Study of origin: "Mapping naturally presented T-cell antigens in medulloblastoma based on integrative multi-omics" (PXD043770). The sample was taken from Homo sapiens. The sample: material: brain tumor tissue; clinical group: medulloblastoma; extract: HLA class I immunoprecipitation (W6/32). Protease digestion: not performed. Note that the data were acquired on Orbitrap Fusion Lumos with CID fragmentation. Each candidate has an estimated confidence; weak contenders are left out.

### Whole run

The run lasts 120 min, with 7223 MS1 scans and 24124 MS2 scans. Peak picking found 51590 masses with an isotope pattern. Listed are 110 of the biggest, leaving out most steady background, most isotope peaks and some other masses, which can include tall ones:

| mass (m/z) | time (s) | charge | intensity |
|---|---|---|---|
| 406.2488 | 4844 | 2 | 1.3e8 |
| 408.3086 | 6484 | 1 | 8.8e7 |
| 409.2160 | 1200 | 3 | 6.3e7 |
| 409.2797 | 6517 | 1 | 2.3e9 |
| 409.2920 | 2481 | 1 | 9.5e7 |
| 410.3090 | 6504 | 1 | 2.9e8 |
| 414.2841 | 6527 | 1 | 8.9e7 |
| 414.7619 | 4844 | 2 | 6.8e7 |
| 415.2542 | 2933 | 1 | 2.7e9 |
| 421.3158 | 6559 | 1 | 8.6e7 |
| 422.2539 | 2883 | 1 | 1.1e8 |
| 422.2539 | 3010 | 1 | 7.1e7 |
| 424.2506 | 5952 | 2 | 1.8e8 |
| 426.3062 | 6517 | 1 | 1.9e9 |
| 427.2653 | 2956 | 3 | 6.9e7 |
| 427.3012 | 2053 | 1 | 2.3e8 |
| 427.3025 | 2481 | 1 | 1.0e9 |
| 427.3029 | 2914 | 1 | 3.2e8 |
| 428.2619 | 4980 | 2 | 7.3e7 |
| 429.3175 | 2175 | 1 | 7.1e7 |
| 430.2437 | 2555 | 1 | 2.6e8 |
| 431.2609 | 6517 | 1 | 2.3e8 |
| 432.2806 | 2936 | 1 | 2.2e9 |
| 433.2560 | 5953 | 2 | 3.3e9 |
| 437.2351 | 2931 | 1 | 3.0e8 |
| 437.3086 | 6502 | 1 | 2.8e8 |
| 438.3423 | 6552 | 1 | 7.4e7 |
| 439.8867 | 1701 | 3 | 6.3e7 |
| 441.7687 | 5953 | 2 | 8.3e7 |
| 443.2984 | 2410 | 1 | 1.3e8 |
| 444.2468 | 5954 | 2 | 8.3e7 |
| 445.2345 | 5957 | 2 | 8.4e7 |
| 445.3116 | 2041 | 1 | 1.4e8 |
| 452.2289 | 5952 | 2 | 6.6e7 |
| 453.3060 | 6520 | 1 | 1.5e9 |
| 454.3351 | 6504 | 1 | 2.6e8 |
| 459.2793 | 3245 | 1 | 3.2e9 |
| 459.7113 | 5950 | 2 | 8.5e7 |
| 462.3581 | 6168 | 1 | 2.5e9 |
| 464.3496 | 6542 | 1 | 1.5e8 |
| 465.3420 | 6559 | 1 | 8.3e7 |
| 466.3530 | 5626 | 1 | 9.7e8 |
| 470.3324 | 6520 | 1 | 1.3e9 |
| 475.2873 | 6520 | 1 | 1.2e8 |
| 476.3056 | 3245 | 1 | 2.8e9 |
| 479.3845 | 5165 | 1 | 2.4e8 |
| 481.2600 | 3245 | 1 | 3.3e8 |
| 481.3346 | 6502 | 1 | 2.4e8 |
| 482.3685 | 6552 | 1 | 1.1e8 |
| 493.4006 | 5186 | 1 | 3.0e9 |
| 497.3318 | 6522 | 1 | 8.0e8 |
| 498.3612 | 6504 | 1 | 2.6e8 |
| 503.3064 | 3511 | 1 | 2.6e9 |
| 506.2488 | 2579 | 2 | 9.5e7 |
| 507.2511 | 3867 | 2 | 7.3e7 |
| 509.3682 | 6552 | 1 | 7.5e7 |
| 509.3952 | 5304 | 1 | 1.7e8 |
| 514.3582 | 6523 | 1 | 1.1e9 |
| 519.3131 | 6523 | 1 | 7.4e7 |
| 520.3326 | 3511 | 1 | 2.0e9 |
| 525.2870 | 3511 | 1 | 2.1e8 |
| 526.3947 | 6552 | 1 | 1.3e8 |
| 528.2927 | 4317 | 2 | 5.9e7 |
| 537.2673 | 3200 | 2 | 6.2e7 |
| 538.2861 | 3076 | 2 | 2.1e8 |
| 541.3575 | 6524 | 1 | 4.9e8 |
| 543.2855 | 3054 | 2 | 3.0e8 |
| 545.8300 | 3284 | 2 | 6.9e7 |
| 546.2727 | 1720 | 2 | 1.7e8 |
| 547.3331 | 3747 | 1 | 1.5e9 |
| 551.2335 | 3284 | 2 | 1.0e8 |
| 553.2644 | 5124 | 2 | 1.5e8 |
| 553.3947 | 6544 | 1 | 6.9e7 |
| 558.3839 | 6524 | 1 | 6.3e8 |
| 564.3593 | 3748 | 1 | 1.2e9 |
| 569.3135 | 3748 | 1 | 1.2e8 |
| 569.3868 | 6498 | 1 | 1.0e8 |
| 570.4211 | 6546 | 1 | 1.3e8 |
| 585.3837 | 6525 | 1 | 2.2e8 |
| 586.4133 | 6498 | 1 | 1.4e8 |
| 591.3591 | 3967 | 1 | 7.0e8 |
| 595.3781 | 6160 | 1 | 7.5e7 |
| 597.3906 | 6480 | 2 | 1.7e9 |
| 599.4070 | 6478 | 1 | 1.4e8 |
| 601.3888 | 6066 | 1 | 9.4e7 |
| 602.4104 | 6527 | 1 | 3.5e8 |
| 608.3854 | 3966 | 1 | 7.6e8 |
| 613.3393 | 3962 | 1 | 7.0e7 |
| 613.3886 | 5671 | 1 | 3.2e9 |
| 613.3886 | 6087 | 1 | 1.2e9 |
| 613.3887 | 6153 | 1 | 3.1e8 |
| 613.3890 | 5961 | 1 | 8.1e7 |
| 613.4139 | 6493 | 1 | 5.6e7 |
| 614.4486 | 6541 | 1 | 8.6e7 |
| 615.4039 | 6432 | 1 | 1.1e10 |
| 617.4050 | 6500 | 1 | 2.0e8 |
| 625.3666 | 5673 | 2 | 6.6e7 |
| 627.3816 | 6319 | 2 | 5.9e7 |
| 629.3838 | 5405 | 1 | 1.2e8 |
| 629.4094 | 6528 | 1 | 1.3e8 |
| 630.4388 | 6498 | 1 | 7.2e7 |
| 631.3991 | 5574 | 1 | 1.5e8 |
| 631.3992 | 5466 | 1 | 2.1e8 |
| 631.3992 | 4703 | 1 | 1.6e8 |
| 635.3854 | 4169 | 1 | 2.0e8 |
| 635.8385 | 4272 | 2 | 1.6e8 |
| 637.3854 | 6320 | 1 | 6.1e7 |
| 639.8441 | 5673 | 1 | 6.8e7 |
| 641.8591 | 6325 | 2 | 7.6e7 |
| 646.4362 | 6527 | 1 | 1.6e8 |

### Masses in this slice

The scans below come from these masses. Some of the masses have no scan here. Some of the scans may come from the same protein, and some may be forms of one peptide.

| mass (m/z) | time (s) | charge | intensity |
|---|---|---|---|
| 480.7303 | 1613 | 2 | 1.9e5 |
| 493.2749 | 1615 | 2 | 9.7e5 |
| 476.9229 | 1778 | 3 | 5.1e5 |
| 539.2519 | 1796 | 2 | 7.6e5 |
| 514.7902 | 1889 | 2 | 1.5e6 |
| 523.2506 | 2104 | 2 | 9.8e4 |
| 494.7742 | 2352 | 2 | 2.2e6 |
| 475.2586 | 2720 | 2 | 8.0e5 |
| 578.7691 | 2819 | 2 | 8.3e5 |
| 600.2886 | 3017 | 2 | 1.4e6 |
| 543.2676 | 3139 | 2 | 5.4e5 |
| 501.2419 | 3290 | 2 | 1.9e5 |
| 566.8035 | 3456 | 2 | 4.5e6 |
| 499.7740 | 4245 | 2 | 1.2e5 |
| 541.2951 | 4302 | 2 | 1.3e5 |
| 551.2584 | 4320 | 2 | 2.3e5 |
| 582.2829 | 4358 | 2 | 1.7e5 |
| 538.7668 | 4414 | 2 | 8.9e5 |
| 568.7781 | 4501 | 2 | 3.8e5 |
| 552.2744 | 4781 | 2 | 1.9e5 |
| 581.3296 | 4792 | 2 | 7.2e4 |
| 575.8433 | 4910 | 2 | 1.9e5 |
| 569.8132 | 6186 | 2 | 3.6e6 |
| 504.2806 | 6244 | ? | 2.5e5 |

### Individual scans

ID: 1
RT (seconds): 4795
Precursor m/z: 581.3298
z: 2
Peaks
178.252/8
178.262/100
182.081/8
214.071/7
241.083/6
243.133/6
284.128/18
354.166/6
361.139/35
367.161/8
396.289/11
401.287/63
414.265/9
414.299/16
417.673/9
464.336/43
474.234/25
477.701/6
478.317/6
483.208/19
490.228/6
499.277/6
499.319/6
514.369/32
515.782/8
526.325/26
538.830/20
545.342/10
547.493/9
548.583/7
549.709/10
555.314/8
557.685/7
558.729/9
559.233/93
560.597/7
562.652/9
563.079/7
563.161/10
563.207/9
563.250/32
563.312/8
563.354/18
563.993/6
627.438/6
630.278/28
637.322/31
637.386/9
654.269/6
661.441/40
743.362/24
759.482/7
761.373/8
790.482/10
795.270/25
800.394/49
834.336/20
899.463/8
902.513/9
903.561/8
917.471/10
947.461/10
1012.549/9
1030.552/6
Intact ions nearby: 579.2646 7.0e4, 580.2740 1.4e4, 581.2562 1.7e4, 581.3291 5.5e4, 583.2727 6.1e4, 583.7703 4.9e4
Peak assignments: 401.287 y3; 514.369 y4; 661.441 y5; 790.482 y6; 903.561 y7; 761.373 b6; 917.471 b7; 1030.552 b8; 515.782 b8 2+; 241.083 b2-H2O; 354.166 b3-H2O; 483.208 b4-H2O; 630.278 b5-H2O; 743.362 b6-H2O; 899.463 b7-H2O; 1012.549 b8-H2O
Match: EELEFIRIL (0.99)
Protein: Microtubule-actin cross-linking factor 1, isoforms 1/2/3/4/5 (MACF1, Q9UPN3)

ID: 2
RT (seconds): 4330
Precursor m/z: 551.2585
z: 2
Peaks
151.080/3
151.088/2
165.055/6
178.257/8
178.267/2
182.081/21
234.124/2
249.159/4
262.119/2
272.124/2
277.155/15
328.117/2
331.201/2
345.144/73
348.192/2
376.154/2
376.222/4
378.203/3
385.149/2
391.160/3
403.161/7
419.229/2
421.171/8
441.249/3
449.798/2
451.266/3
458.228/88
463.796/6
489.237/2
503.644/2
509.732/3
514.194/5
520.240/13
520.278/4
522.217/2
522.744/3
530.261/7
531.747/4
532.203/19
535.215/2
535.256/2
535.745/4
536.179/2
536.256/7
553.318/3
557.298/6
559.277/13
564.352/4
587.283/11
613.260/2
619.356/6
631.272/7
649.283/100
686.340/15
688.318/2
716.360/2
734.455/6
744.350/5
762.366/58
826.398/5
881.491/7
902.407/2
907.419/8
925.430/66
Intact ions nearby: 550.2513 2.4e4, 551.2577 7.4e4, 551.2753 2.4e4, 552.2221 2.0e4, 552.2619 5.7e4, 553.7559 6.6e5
Peak assignments: none
Match: unknown

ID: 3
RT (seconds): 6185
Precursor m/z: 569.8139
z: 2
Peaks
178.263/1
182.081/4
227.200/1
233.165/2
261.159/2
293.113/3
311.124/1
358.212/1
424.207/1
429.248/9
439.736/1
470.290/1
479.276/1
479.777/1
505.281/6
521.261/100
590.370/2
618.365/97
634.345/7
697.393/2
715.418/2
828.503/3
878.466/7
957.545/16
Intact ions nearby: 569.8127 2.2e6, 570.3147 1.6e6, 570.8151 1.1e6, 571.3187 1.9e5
Peak assignments: 182.081 y1; 311.124 y2; 424.207 y3; 521.261 y4; 634.345 y5; 878.466 y7; 261.159 b2; 358.212 b3; 505.281 b4; 618.365 b5; 715.418 b6; 828.503 b7; 957.545 b8; 293.113 y2-H2O; 233.165 a2; 590.370 a5; 697.393 internal PFLPLE
Match: FIPFLPLEY (0.99)
Protein: Torsin-3A (TOR3A, Q9H497) (or a close relative)

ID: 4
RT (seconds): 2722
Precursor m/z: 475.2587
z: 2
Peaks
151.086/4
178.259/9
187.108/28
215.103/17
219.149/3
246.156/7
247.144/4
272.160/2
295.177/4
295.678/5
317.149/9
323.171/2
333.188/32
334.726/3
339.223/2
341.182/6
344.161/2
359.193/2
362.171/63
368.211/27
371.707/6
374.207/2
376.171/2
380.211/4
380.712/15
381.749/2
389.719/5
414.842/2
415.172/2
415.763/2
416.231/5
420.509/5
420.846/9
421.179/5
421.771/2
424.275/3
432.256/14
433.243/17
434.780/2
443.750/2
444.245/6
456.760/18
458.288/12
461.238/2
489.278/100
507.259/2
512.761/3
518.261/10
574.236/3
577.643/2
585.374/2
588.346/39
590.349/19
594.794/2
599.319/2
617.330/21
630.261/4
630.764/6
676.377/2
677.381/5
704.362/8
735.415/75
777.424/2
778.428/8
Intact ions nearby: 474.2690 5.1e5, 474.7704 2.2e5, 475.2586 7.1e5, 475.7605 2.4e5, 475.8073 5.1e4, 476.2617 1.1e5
Peak assignments: 246.156 y2; 333.188 y3; 432.256 y4; 489.278 y5; 588.346 y6; 735.415 y7; 368.211 y7 2+; 215.103 b2; 362.171 b3; 461.238 b4; 518.261 b5; 617.330 b6; 704.362 b7; 344.161 b3-H2O; 599.319 b6-H2O; 187.108 a2; 433.243 a4; 219.149 internal VF-CO; 247.144 internal VF
Match: DVFVGVSAR (0.99)
Protein: Beta-1,3-galactosyltransferase 4 (B3GALT4, O96024)
Another precursor seems to contribute: VATSPGRLF, 2+, precursor 474.27. Ions: 272.160 b3; 359.193 b4; 676.377 y6; 777.424 y7

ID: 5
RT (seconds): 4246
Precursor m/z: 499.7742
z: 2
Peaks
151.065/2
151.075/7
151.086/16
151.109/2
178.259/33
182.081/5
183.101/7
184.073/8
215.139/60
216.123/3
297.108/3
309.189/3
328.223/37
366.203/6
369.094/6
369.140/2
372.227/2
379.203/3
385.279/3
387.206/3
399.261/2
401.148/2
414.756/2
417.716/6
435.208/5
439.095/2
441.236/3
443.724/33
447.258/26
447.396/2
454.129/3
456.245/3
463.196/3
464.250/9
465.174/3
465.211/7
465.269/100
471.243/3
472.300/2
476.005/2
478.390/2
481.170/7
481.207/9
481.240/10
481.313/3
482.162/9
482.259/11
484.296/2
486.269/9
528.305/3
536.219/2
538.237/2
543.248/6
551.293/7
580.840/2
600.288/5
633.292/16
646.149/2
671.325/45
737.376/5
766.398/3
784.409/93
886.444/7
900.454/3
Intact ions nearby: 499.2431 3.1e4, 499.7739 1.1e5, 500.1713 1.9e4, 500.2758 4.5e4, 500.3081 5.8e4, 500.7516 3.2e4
Peak assignments: 215.139 y2; 328.223 y3; 399.261 y4; 528.305 y5; 471.243 b4; 600.288 b5; 671.325 b6; 784.409 b7; 766.398 b7-H2O
Match: VELEEALPV (0.99)
Protein: Histone H1.10 (H1-10, Q92522)

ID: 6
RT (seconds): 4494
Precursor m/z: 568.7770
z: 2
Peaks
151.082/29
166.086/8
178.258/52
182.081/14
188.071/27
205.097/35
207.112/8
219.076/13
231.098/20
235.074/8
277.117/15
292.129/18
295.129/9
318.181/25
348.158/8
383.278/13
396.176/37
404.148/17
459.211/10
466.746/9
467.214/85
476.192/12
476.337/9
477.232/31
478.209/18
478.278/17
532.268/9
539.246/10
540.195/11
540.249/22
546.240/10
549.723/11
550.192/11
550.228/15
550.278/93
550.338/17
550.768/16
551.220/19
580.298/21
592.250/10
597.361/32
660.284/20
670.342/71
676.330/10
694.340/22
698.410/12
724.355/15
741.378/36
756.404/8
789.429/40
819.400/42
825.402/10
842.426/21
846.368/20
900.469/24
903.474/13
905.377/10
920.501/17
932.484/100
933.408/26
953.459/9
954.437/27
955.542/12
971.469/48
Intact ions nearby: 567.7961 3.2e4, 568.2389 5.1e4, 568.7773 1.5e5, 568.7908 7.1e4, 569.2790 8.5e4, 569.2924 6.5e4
Peak assignments: 166.086 y1; 295.129 y2; 396.176 y3; 467.214 y4; 580.298 y5; 694.340 y6; 670.342 b6; 741.378 b7; 842.426 b8; 971.469 b9; 277.117 y2-H2O; 676.330 y6-H2O; 539.246 b5-H2O; 724.355 b7-NH3; 825.402 b8-NH3; 953.459 b9-H2O; 954.437 b9-NH3; 231.098 a2
Match: EEALNLATEF (0.99)
Protein: Microtubule-actin cross-linking factor 1, isoforms 1/2/3/4/5 (MACF1, Q9UPN3)

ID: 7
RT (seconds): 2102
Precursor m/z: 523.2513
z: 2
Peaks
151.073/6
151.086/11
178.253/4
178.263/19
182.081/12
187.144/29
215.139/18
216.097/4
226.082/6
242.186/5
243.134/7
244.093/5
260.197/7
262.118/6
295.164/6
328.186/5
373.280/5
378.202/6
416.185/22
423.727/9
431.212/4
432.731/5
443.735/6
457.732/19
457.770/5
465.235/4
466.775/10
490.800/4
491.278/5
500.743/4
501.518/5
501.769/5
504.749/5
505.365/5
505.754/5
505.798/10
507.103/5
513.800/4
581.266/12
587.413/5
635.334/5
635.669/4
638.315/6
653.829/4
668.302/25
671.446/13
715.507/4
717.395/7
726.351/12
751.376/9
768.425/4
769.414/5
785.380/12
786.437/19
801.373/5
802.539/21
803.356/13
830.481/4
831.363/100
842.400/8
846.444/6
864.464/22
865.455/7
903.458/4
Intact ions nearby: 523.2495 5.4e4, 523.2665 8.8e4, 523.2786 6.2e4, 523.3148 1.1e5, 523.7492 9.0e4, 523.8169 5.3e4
Peak assignments: 182.081 y1; 581.266 y5; 668.302 y6; 831.363 y7; 416.185 y7 2+; 215.139 b2; 378.202 b3; 465.235 b4; 187.144 a2; 216.097 internal SGA; 244.093 internal GAD
Match: TIYSGADRY (0.99)
Protein: B9 domain-containing protein 2 (B9D2, Q9BPU9)

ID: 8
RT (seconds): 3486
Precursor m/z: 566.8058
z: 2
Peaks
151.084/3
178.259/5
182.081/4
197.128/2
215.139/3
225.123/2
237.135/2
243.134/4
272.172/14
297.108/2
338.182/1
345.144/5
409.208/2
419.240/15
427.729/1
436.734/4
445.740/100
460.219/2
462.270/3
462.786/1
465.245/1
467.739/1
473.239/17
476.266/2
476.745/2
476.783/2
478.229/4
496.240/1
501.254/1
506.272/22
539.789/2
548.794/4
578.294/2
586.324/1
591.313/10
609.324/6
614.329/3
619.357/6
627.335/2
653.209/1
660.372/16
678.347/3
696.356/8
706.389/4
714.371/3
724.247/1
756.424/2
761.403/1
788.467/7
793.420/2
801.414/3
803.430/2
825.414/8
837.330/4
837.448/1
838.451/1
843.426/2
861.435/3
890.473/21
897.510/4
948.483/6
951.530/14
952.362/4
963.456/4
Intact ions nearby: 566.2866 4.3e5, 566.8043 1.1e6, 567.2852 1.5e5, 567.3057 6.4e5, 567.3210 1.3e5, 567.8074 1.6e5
Peak assignments: 182.081 y1; 345.144 y2; 586.324 y4; 801.414 y6; 948.483 y7; 788.467 b7; 951.530 b8; 476.266 b8 2+; 501.254 y8-H2O 2+
Match: LAFSQKLYY (0.90)
Protein: Carbonic anhydrase 4 (CA4, P22748)

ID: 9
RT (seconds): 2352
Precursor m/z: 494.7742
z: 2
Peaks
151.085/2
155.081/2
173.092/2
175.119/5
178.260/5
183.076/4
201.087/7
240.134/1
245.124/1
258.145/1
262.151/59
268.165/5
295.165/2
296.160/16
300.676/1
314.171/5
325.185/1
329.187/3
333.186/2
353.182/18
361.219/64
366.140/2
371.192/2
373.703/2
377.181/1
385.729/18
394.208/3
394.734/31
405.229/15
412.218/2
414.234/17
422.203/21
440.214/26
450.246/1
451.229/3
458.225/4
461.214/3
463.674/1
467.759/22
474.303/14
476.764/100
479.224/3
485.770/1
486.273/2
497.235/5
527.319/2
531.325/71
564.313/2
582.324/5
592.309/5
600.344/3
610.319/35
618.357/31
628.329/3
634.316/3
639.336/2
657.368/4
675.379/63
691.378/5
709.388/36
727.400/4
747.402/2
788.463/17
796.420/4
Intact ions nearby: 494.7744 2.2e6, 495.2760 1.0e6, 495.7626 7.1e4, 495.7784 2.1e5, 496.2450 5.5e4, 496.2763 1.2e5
Peak assignments: 175.119 y1; 262.151 y2; 361.219 y3; 474.303 y4; 531.325 y5; 618.357 y6; 675.379 y7; 788.463 y8; 394.734 y8 2+; 201.087 b2; 314.171 b3; 371.192 b4; 458.225 b5; 628.329 b7; 727.400 b8; 245.124 y2-NH3; 600.344 y6-H2O; 300.676 y6-H2O 2+; 657.368 y7-H2O; 329.187 y7-H2O 2+; 385.729 y8-H2O 2+; 183.076 b2-H2O; 296.160 b3-H2O; 353.182 b4-H2O; 440.214 b5-H2O; 497.235 b6-H2O; 610.319 b7-H2O; 709.388 b8-H2O; 796.420 b9-H2O; 173.092 a2; 485.770 precursor-H2O 2+; 240.134 internal LGS-H2O; 258.145 internal LGS
Match: EALGSGLVSR (0.99)
Protein: Delta(3,5)-Delta(2,4)-dienoyl-CoA isomerase, mitochondrial (ECH1, Q13011)

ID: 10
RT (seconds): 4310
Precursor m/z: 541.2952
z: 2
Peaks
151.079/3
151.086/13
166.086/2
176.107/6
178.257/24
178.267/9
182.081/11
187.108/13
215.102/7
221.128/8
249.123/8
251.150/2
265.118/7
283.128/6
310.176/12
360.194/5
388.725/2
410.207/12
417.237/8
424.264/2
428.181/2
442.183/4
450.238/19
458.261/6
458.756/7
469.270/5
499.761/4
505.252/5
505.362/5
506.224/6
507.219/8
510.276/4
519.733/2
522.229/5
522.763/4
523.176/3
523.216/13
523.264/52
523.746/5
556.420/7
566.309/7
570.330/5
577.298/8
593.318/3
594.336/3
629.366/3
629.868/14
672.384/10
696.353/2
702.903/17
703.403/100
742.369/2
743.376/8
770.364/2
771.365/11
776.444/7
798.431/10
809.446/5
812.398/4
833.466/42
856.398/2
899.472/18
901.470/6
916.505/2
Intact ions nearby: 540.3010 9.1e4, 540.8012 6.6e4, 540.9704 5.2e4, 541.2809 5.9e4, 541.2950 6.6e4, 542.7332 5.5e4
Peak assignments: 166.086 y1; 410.207 y3; 566.309 y4; 776.444 y6; 388.725 y6 2+; 833.466 y7; 417.237 y7 2+; 249.123 b2; 672.384 b6; 916.505 b8; 458.756 b8 2+; 899.472 b8-NH3; 450.238 b8-NH3 2+; 221.128 a2; 424.264 internal GPLR
Match: FTGPLRPFF (0.99)
Protein: E3 ubiquitin-protein ligase TRIM21 (TRIM21, P19474)

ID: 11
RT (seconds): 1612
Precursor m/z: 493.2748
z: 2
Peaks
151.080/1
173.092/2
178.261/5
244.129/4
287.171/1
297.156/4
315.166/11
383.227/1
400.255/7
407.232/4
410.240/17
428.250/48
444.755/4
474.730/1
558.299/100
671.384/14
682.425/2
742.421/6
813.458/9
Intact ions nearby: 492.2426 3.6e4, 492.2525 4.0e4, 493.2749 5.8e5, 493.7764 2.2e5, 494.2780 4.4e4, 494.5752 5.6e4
Peak assignments: 558.299 y5; 671.384 y6; 742.421 y7; 813.458 y8; 407.232 y8 2+; 173.092 b2; 244.129 b3; 315.166 b4; 428.250 b5; 297.156 b4-H2O; 410.240 b5-H2O; 287.171 a4; 400.255 a5; 383.227 internal AIPT
Match: TAAAIPTNAR (0.90)
Protein: SPARC-like protein 1 (SPARCL1, Q14515)

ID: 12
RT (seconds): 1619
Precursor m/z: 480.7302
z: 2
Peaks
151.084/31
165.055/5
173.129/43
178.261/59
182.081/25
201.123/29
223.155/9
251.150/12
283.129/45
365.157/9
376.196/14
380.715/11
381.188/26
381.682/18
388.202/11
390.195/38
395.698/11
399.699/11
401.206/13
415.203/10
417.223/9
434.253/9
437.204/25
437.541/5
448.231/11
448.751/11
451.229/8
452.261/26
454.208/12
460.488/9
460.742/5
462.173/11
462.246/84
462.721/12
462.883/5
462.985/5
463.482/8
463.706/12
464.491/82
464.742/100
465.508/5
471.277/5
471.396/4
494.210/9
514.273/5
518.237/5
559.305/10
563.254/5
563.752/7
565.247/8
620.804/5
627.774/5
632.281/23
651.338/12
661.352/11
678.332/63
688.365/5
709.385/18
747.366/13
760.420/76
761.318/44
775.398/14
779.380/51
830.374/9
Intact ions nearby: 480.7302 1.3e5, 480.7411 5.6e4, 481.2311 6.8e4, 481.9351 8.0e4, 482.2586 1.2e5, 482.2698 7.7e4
Peak assignments: 182.081 y1; 283.129 y2; 494.210 b5; 565.247 b6; 678.332 b7; 779.380 b8; 390.195 b8 2+; 381.188 b8-H2O 2+; 381.682 b8-NH3 2+
Match: GNHGQALTY (0.95)
Protein: Serine racemase (SRR, Q9GZT4)

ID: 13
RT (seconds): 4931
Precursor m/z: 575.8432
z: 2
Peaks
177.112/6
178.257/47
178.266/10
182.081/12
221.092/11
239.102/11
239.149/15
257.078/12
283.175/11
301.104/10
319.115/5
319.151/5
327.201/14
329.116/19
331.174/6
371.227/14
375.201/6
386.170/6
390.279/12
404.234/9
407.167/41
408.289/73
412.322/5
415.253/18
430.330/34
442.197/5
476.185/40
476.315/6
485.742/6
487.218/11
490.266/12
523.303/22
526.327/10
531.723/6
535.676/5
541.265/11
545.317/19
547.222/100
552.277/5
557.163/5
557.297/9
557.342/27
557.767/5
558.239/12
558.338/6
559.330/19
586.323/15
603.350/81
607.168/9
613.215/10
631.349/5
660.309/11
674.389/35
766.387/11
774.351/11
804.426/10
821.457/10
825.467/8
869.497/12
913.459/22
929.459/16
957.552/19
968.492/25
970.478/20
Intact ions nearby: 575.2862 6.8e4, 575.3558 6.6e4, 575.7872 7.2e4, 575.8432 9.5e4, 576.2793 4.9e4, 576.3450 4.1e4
Peak assignments: none
Match: no reliable match
Some peaks fit a peptide that may have been co-isolated: VLYNIAFM[+15.9949]Y, 2+, precursor 575.29. Ions: 182.081 y1; 329.116 y2; 476.185 y3; 490.266 b4; 547.222 y4; 603.350 b5; 660.309 y5; 674.389 b6; 774.351 y6; 821.457 b7; 968.492 b8

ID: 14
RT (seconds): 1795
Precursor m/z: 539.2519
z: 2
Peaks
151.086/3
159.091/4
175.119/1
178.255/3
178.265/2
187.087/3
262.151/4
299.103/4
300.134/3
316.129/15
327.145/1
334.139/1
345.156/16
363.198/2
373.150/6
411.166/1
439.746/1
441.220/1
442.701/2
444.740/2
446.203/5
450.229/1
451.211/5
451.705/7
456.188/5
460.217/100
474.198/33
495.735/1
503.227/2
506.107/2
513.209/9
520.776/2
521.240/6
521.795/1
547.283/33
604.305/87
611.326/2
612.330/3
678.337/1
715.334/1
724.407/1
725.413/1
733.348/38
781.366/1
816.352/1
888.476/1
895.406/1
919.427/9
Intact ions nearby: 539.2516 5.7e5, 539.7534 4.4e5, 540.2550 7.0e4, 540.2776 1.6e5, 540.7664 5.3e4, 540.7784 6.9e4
Peak assignments: 175.119 y1; 262.151 y2; 363.198 y3; 450.229 y4; 547.283 y5; 604.305 y6; 733.348 y7; 919.427 y8; 460.217 y8 2+; 495.735 y9 2+; 345.156 b3; 474.198 b4; 816.352 b8; 715.334 y7-H2O; 451.211 y8-H2O 2+; 451.705 y8-NH3 2+; 327.145 b3-H2O; 456.188 b4-H2O; 513.209 b5-H2O; 446.203 a4; 316.129 internal WE; 373.150 internal WEG; 159.091 immonium W
Match: SAWEGPSTSR (0.99)
Protein: MAGE-like protein 2 (MAGEL2, Q9UJ55)

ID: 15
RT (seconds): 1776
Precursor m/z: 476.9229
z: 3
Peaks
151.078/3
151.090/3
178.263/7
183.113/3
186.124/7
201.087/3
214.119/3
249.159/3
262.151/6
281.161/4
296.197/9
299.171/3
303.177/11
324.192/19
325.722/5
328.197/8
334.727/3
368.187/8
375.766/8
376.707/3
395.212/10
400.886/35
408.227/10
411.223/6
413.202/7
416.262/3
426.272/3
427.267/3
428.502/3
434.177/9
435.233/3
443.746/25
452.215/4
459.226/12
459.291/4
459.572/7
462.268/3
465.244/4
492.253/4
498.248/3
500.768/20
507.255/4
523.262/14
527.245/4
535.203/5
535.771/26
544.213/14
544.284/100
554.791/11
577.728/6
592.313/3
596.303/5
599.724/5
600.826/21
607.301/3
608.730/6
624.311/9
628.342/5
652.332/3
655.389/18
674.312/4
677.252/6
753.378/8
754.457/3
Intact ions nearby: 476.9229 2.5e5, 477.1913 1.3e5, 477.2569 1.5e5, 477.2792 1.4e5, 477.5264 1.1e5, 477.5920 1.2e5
Peak assignments: 303.177 y2; 416.262 y3; 408.227 y6 2+; 443.746 y7 2+; 500.768 y8 2+; 544.284 y9 2+; 600.826 y10 2+; 400.886 y10 3+; 507.255 b9 2+; 435.233 y7-NH3 2+; 492.253 y8-NH3 2+; 535.771 y9-NH3 2+; 592.313 y10-NH3 2+; 324.192 b3-H2O; 411.223 b4-H2O; 596.303 b6-H2O; 376.707 b7-H2O 2+; 498.248 b9-H2O 2+; 554.791 b10-H2O 2+
Match: EVISNARENIQR (0.99)
Protein: Serum amyloid A-2 protein (SAA2, P0DJI9)

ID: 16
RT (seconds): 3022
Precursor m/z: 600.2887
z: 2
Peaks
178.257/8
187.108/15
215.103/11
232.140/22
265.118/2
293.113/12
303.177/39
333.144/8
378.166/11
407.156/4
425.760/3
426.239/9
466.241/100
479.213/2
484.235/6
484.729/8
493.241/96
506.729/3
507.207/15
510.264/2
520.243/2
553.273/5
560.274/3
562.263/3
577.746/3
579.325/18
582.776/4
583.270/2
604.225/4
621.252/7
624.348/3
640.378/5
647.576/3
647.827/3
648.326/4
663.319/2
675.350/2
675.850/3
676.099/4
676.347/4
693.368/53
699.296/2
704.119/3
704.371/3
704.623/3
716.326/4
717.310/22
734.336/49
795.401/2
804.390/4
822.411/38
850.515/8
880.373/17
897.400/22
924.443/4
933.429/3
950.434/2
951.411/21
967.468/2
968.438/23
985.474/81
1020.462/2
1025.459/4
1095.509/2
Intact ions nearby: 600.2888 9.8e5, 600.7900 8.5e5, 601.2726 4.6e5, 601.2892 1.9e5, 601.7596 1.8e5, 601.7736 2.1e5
Peak assignments: 232.140 y2; 303.177 y3; 466.241 y4; 579.325 y5; 693.368 y6; 822.411 y7; 985.474 y8; 493.241 y8 2+; 215.103 b2; 378.166 b3; 507.207 b4; 621.252 b5; 734.336 b6; 897.400 b7; 968.438 b8; 1025.459 b9; 676.347 y6-NH3; 967.468 y8-H2O; 484.235 y8-H2O 2+; 484.729 y8-NH3 2+; 604.225 b5-NH3; 716.326 b6-H2O; 717.310 b6-NH3; 880.373 b7-NH3; 950.434 b8-H2O; 951.411 b8-NH3; 187.108 a2; 479.213 a4; 265.118 internal YE-CO; 293.113 internal YE; 407.156 internal YEN; 520.243 internal YENL
Match: DVYENLYAGR (0.99)
Protein: MAP kinase-activated protein kinase 2 (MAPKAPK2, P49137)

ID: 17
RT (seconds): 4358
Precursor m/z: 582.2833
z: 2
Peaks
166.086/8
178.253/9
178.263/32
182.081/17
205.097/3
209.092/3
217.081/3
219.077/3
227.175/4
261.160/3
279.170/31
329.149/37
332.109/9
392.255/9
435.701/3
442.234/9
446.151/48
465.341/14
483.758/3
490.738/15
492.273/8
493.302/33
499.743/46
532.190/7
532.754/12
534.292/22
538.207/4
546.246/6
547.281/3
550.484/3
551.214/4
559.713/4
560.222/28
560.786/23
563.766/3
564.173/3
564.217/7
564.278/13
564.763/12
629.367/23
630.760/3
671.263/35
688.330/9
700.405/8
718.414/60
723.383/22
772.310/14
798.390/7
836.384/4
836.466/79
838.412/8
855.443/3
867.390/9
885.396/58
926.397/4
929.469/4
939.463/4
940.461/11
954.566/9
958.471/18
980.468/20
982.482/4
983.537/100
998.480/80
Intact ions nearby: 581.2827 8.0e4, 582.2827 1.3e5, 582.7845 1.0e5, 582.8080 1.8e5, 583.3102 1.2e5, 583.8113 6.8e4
Peak assignments: 166.086 y1; 279.170 y2; 392.255 y3; 493.302 y4; 718.414 y6; 217.081 b2; 332.109 b3; 446.151 b4; 671.263 b6; 772.310 b7; 885.396 b8; 998.480 b9; 261.160 y2-H2O; 700.405 y6-H2O; 929.469 y8-H2O; 867.390 b8-H2O; 980.468 b9-H2O
Match: SEDNPQTLLF (0.99)
Protein: ATP-dependent RNA helicase DDX50 (DDX50, Q9BQ39) (or a close relative)
Another precursor seems to contribute: KFYNGLLFY, 2+, precursor 582.81. Ions: 182.081 y1; 329.149 y2; 442.234 y3; 723.383 b6; 836.466 b7; 983.537 b8

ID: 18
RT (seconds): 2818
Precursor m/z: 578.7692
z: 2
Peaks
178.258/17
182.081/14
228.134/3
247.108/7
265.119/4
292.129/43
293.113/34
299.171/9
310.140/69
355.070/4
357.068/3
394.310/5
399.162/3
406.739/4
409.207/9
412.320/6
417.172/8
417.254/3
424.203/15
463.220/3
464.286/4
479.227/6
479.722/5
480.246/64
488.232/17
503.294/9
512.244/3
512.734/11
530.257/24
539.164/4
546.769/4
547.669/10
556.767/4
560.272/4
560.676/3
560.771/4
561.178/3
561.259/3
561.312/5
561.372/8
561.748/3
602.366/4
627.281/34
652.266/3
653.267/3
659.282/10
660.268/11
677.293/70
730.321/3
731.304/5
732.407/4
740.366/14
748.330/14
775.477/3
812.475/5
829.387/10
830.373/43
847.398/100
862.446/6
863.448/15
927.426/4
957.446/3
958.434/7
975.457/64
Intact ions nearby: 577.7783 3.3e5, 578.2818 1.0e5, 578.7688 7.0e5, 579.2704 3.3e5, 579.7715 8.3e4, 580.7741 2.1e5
Peak assignments: 182.081 y1; 310.140 y2; 409.207 y3; 480.246 y4; 627.281 y5; 740.366 y6; 417.172 b4; 530.257 b5; 677.293 b6; 748.330 b7; 847.398 b8; 975.457 b9; 292.129 y2-H2O; 293.113 y2-NH3; 463.220 y4-NH3; 399.162 b4-H2O; 512.244 b5-H2O; 659.282 b6-H2O; 660.268 b6-NH3; 730.321 b7-H2O; 731.304 b7-NH3; 829.387 b8-H2O; 830.373 b8-NH3; 957.446 b9-H2O; 958.434 b9-NH3; 546.769 precursor-CH4SO 2+; 228.134 internal VQ; 299.171 internal AVQ
Match: SNSQLM[+15.9949]AVQY (0.99)
Protein: Cyclic AMP-dependent transcription factor ATF-6 alpha (ATF6, P18850)
Another precursor seems to contribute: YEMEVSQRL, 2+, precursor 577.78. Ions: 503.294 y4; 602.366 y5; 652.266 b5; 862.446 y7

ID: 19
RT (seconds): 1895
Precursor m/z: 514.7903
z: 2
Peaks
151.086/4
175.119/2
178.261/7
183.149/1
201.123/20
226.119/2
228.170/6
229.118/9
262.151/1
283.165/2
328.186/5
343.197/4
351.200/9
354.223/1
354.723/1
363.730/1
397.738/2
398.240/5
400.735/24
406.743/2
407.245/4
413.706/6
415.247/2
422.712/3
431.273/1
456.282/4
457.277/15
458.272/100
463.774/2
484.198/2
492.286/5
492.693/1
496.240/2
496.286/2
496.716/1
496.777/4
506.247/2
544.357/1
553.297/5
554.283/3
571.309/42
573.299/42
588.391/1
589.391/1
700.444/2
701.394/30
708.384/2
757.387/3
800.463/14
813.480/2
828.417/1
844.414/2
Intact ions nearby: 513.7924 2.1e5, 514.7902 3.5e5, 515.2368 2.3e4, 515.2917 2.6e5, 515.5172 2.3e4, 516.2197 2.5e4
Peak assignments: 175.119 y1; 262.151 y2; 458.272 y4; 573.299 y5; 701.394 y6; 351.200 y6 2+; 800.463 y7; 400.735 y7 2+; 457.277 y8 2+; 229.118 b2; 328.186 b3; 456.282 b4; 571.309 b5; 553.297 b5-H2O; 554.283 b5-NH3; 201.123 a2; 228.170 internal VK; 343.197 internal VKD
Match: DIVKDPVSR (0.99)
Protein: Casein kinase II subunit alpha (CSNK2A1, P68400) (or a close relative)

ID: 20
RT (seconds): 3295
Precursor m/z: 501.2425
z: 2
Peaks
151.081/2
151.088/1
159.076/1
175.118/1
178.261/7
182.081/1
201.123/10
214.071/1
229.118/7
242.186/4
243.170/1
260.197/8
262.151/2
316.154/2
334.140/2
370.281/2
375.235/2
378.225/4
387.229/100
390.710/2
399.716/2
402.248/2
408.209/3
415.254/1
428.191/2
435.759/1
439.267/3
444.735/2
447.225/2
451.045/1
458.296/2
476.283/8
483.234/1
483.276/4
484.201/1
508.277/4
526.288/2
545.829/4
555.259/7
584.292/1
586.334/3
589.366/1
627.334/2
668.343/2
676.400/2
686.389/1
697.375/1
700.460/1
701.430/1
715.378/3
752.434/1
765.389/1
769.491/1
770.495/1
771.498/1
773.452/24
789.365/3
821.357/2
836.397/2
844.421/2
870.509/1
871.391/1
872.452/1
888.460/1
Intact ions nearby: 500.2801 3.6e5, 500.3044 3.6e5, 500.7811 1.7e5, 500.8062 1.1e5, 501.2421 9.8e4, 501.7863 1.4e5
Peak assignments: 555.259 y5; 668.343 y6; 408.209 y7 2+; 334.140 b3; 447.225 b4; 836.397 b8; 715.378 b7-CH4SO; 159.076 a2
Match: GEFLGM[+15.9949]KGF (0.90)
Protein: Protein YIPF3 (YIPF3, Q9GZM5)
Another precursor seems to contribute: DLPSITISR, 2+, precursor 501.28. Ions: 175.118 y1; 229.118 b2; 262.151 y2; 375.235 y3; 476.283 y4; 526.288 b5; 589.366 y5; 627.334 b6; 676.400 y6; 773.452 y7

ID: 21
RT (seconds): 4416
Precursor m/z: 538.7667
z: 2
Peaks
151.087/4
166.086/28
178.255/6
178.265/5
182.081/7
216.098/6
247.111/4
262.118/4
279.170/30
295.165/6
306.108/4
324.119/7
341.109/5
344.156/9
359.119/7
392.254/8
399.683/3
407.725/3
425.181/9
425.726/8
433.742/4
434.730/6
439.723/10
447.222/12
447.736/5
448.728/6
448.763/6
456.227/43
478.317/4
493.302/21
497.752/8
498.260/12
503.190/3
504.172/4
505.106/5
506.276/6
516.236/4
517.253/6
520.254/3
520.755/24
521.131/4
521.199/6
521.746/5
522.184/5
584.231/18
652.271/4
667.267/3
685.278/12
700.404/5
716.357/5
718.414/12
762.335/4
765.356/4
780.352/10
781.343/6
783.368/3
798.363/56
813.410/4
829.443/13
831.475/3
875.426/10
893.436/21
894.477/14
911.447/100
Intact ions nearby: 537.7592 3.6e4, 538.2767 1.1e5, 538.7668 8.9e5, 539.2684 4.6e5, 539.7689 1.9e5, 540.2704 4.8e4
Relative to scan 17, the neutral mass is about 87.03 Da lighter. Recurring here: that scan's y1, y2, y3, y4 and y6. Moved by the same mass: scan 17's b4 to 359.119 (b3 here), b6 to 584.231 (b5 here), b7 to 685.278 (b6 here), b8 to 798.363 (b7 here), b9 to 911.447 (b8 here).
Peak assignments: 166.086 y1; 279.170 y2; 392.254 y3; 493.302 y4; 718.414 y6; 359.119 b3; 584.231 b5; 685.278 b6; 798.363 b7; 911.447 b8; 700.404 y6-H2O; 341.109 b3-H2O; 667.267 b6-H2O; 780.352 b7-H2O; 781.343 b7-NH3; 893.436 b8-H2O
Match: EDNPQTLLF (0.99)
Protein: ATP-dependent RNA helicase DDX50 (DDX50, Q9BQ39) (or a close relative)

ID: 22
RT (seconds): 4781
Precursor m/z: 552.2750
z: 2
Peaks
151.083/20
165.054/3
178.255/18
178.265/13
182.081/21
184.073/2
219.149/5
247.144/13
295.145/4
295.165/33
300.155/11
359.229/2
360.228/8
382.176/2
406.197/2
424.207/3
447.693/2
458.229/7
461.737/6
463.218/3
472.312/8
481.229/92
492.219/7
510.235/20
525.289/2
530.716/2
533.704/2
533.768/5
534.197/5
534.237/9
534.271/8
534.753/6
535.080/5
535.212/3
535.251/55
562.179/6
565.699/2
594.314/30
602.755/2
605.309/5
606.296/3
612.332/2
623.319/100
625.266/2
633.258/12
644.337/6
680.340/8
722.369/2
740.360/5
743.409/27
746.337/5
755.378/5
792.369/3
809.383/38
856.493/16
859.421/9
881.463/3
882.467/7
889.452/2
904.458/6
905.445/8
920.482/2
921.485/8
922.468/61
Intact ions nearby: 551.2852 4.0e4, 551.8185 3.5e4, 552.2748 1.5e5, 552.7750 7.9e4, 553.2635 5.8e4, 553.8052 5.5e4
Peak assignments: 182.081 y1; 295.165 y2; 424.207 y3; 481.229 y4; 594.314 y5; 722.369 y6; 295.145 b2; 382.176 b3; 510.235 b4; 623.319 b5; 680.340 b6; 809.383 b7; 922.468 b8; 406.197 y3-H2O; 463.218 y4-H2O; 492.219 b4-H2O; 605.309 b5-H2O; 606.296 b5-NH3; 904.458 b8-H2O; 905.445 b8-NH3; 300.155 internal IGE
Match: FFSQIGELY (0.99)
Protein: Protein NipSnap homolog 1 (NIPSNAP1, Q9BPW8)

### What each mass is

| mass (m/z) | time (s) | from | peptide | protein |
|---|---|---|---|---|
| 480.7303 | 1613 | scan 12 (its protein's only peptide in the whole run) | GNHGQALTY | SRR (rests on one peptide) |
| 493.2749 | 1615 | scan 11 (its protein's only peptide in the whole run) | TAAAIPTNAR | SPARCL1 (rests on one peptide) |
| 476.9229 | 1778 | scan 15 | EVISNARENIQR | SAA2 |
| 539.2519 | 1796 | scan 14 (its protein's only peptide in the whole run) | SAWEGPSTSR | MAGEL2 (rests on one peptide) |
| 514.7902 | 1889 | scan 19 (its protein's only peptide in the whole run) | DIVKDPVSR | CSNK2A1 (or a close relative) (rests on one peptide) |
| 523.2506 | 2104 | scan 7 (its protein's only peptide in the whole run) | TIYSGADRY | B9D2 (rests on one peptide) |
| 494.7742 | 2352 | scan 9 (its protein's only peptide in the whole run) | EALGSGLVSR | ECH1 (rests on one peptide) |
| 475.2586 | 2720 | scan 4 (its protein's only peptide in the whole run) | DVFVGVSAR | B3GALT4 (rests on one peptide) |
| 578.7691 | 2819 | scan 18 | SNSQLM[+15.9949]AVQY | ATF6 |
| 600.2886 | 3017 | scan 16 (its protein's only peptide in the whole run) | DVYENLYAGR | MAPKAPK2 (rests on one peptide) |
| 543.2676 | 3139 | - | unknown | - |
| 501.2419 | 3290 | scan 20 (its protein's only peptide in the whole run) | GEFLGM[+15.9949]KGF | YIPF3 (rests on one peptide) |
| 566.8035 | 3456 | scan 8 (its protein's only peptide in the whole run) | LAFSQKLYY | CA4 (rests on one peptide) |
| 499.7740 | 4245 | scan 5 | VELEEALPV | H1-10 |
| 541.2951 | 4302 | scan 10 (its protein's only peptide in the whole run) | FTGPLRPFF | TRIM21 (rests on one peptide) |
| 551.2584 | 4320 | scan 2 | unknown | - |
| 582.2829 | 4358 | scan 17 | SEDNPQTLLF | DDX50 (or a close relative) |
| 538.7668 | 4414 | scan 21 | EDNPQTLLF | DDX50 (or a close relative) |
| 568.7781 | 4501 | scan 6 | EEALNLATEF | MACF1 |
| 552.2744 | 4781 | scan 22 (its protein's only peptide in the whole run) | FFSQIGELY | NIPSNAP1 (rests on one peptide) |
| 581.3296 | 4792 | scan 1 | EELEFIRIL | MACF1 |
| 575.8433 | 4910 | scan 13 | unknown | - |
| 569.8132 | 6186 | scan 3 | FIPFLPLEY | TOR3A (or a close relative) |
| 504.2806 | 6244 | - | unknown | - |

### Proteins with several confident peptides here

- Scans 1 and 6: 2 peptides of Microtubule-actin cross-linking factor 1, isoforms 1/2/3/4/5 (MACF1, Q9UPN3). These scans cover residues 6059-6067 and 6438-6447 of its 7388 residues.
- Scans 17 and 21: 2 peptides of ATP-dependent RNA helicase DDX50 (DDX50, Q9BQ39). These scans cover residues 316-325 of its 737 residues. Each could also come from a close relative.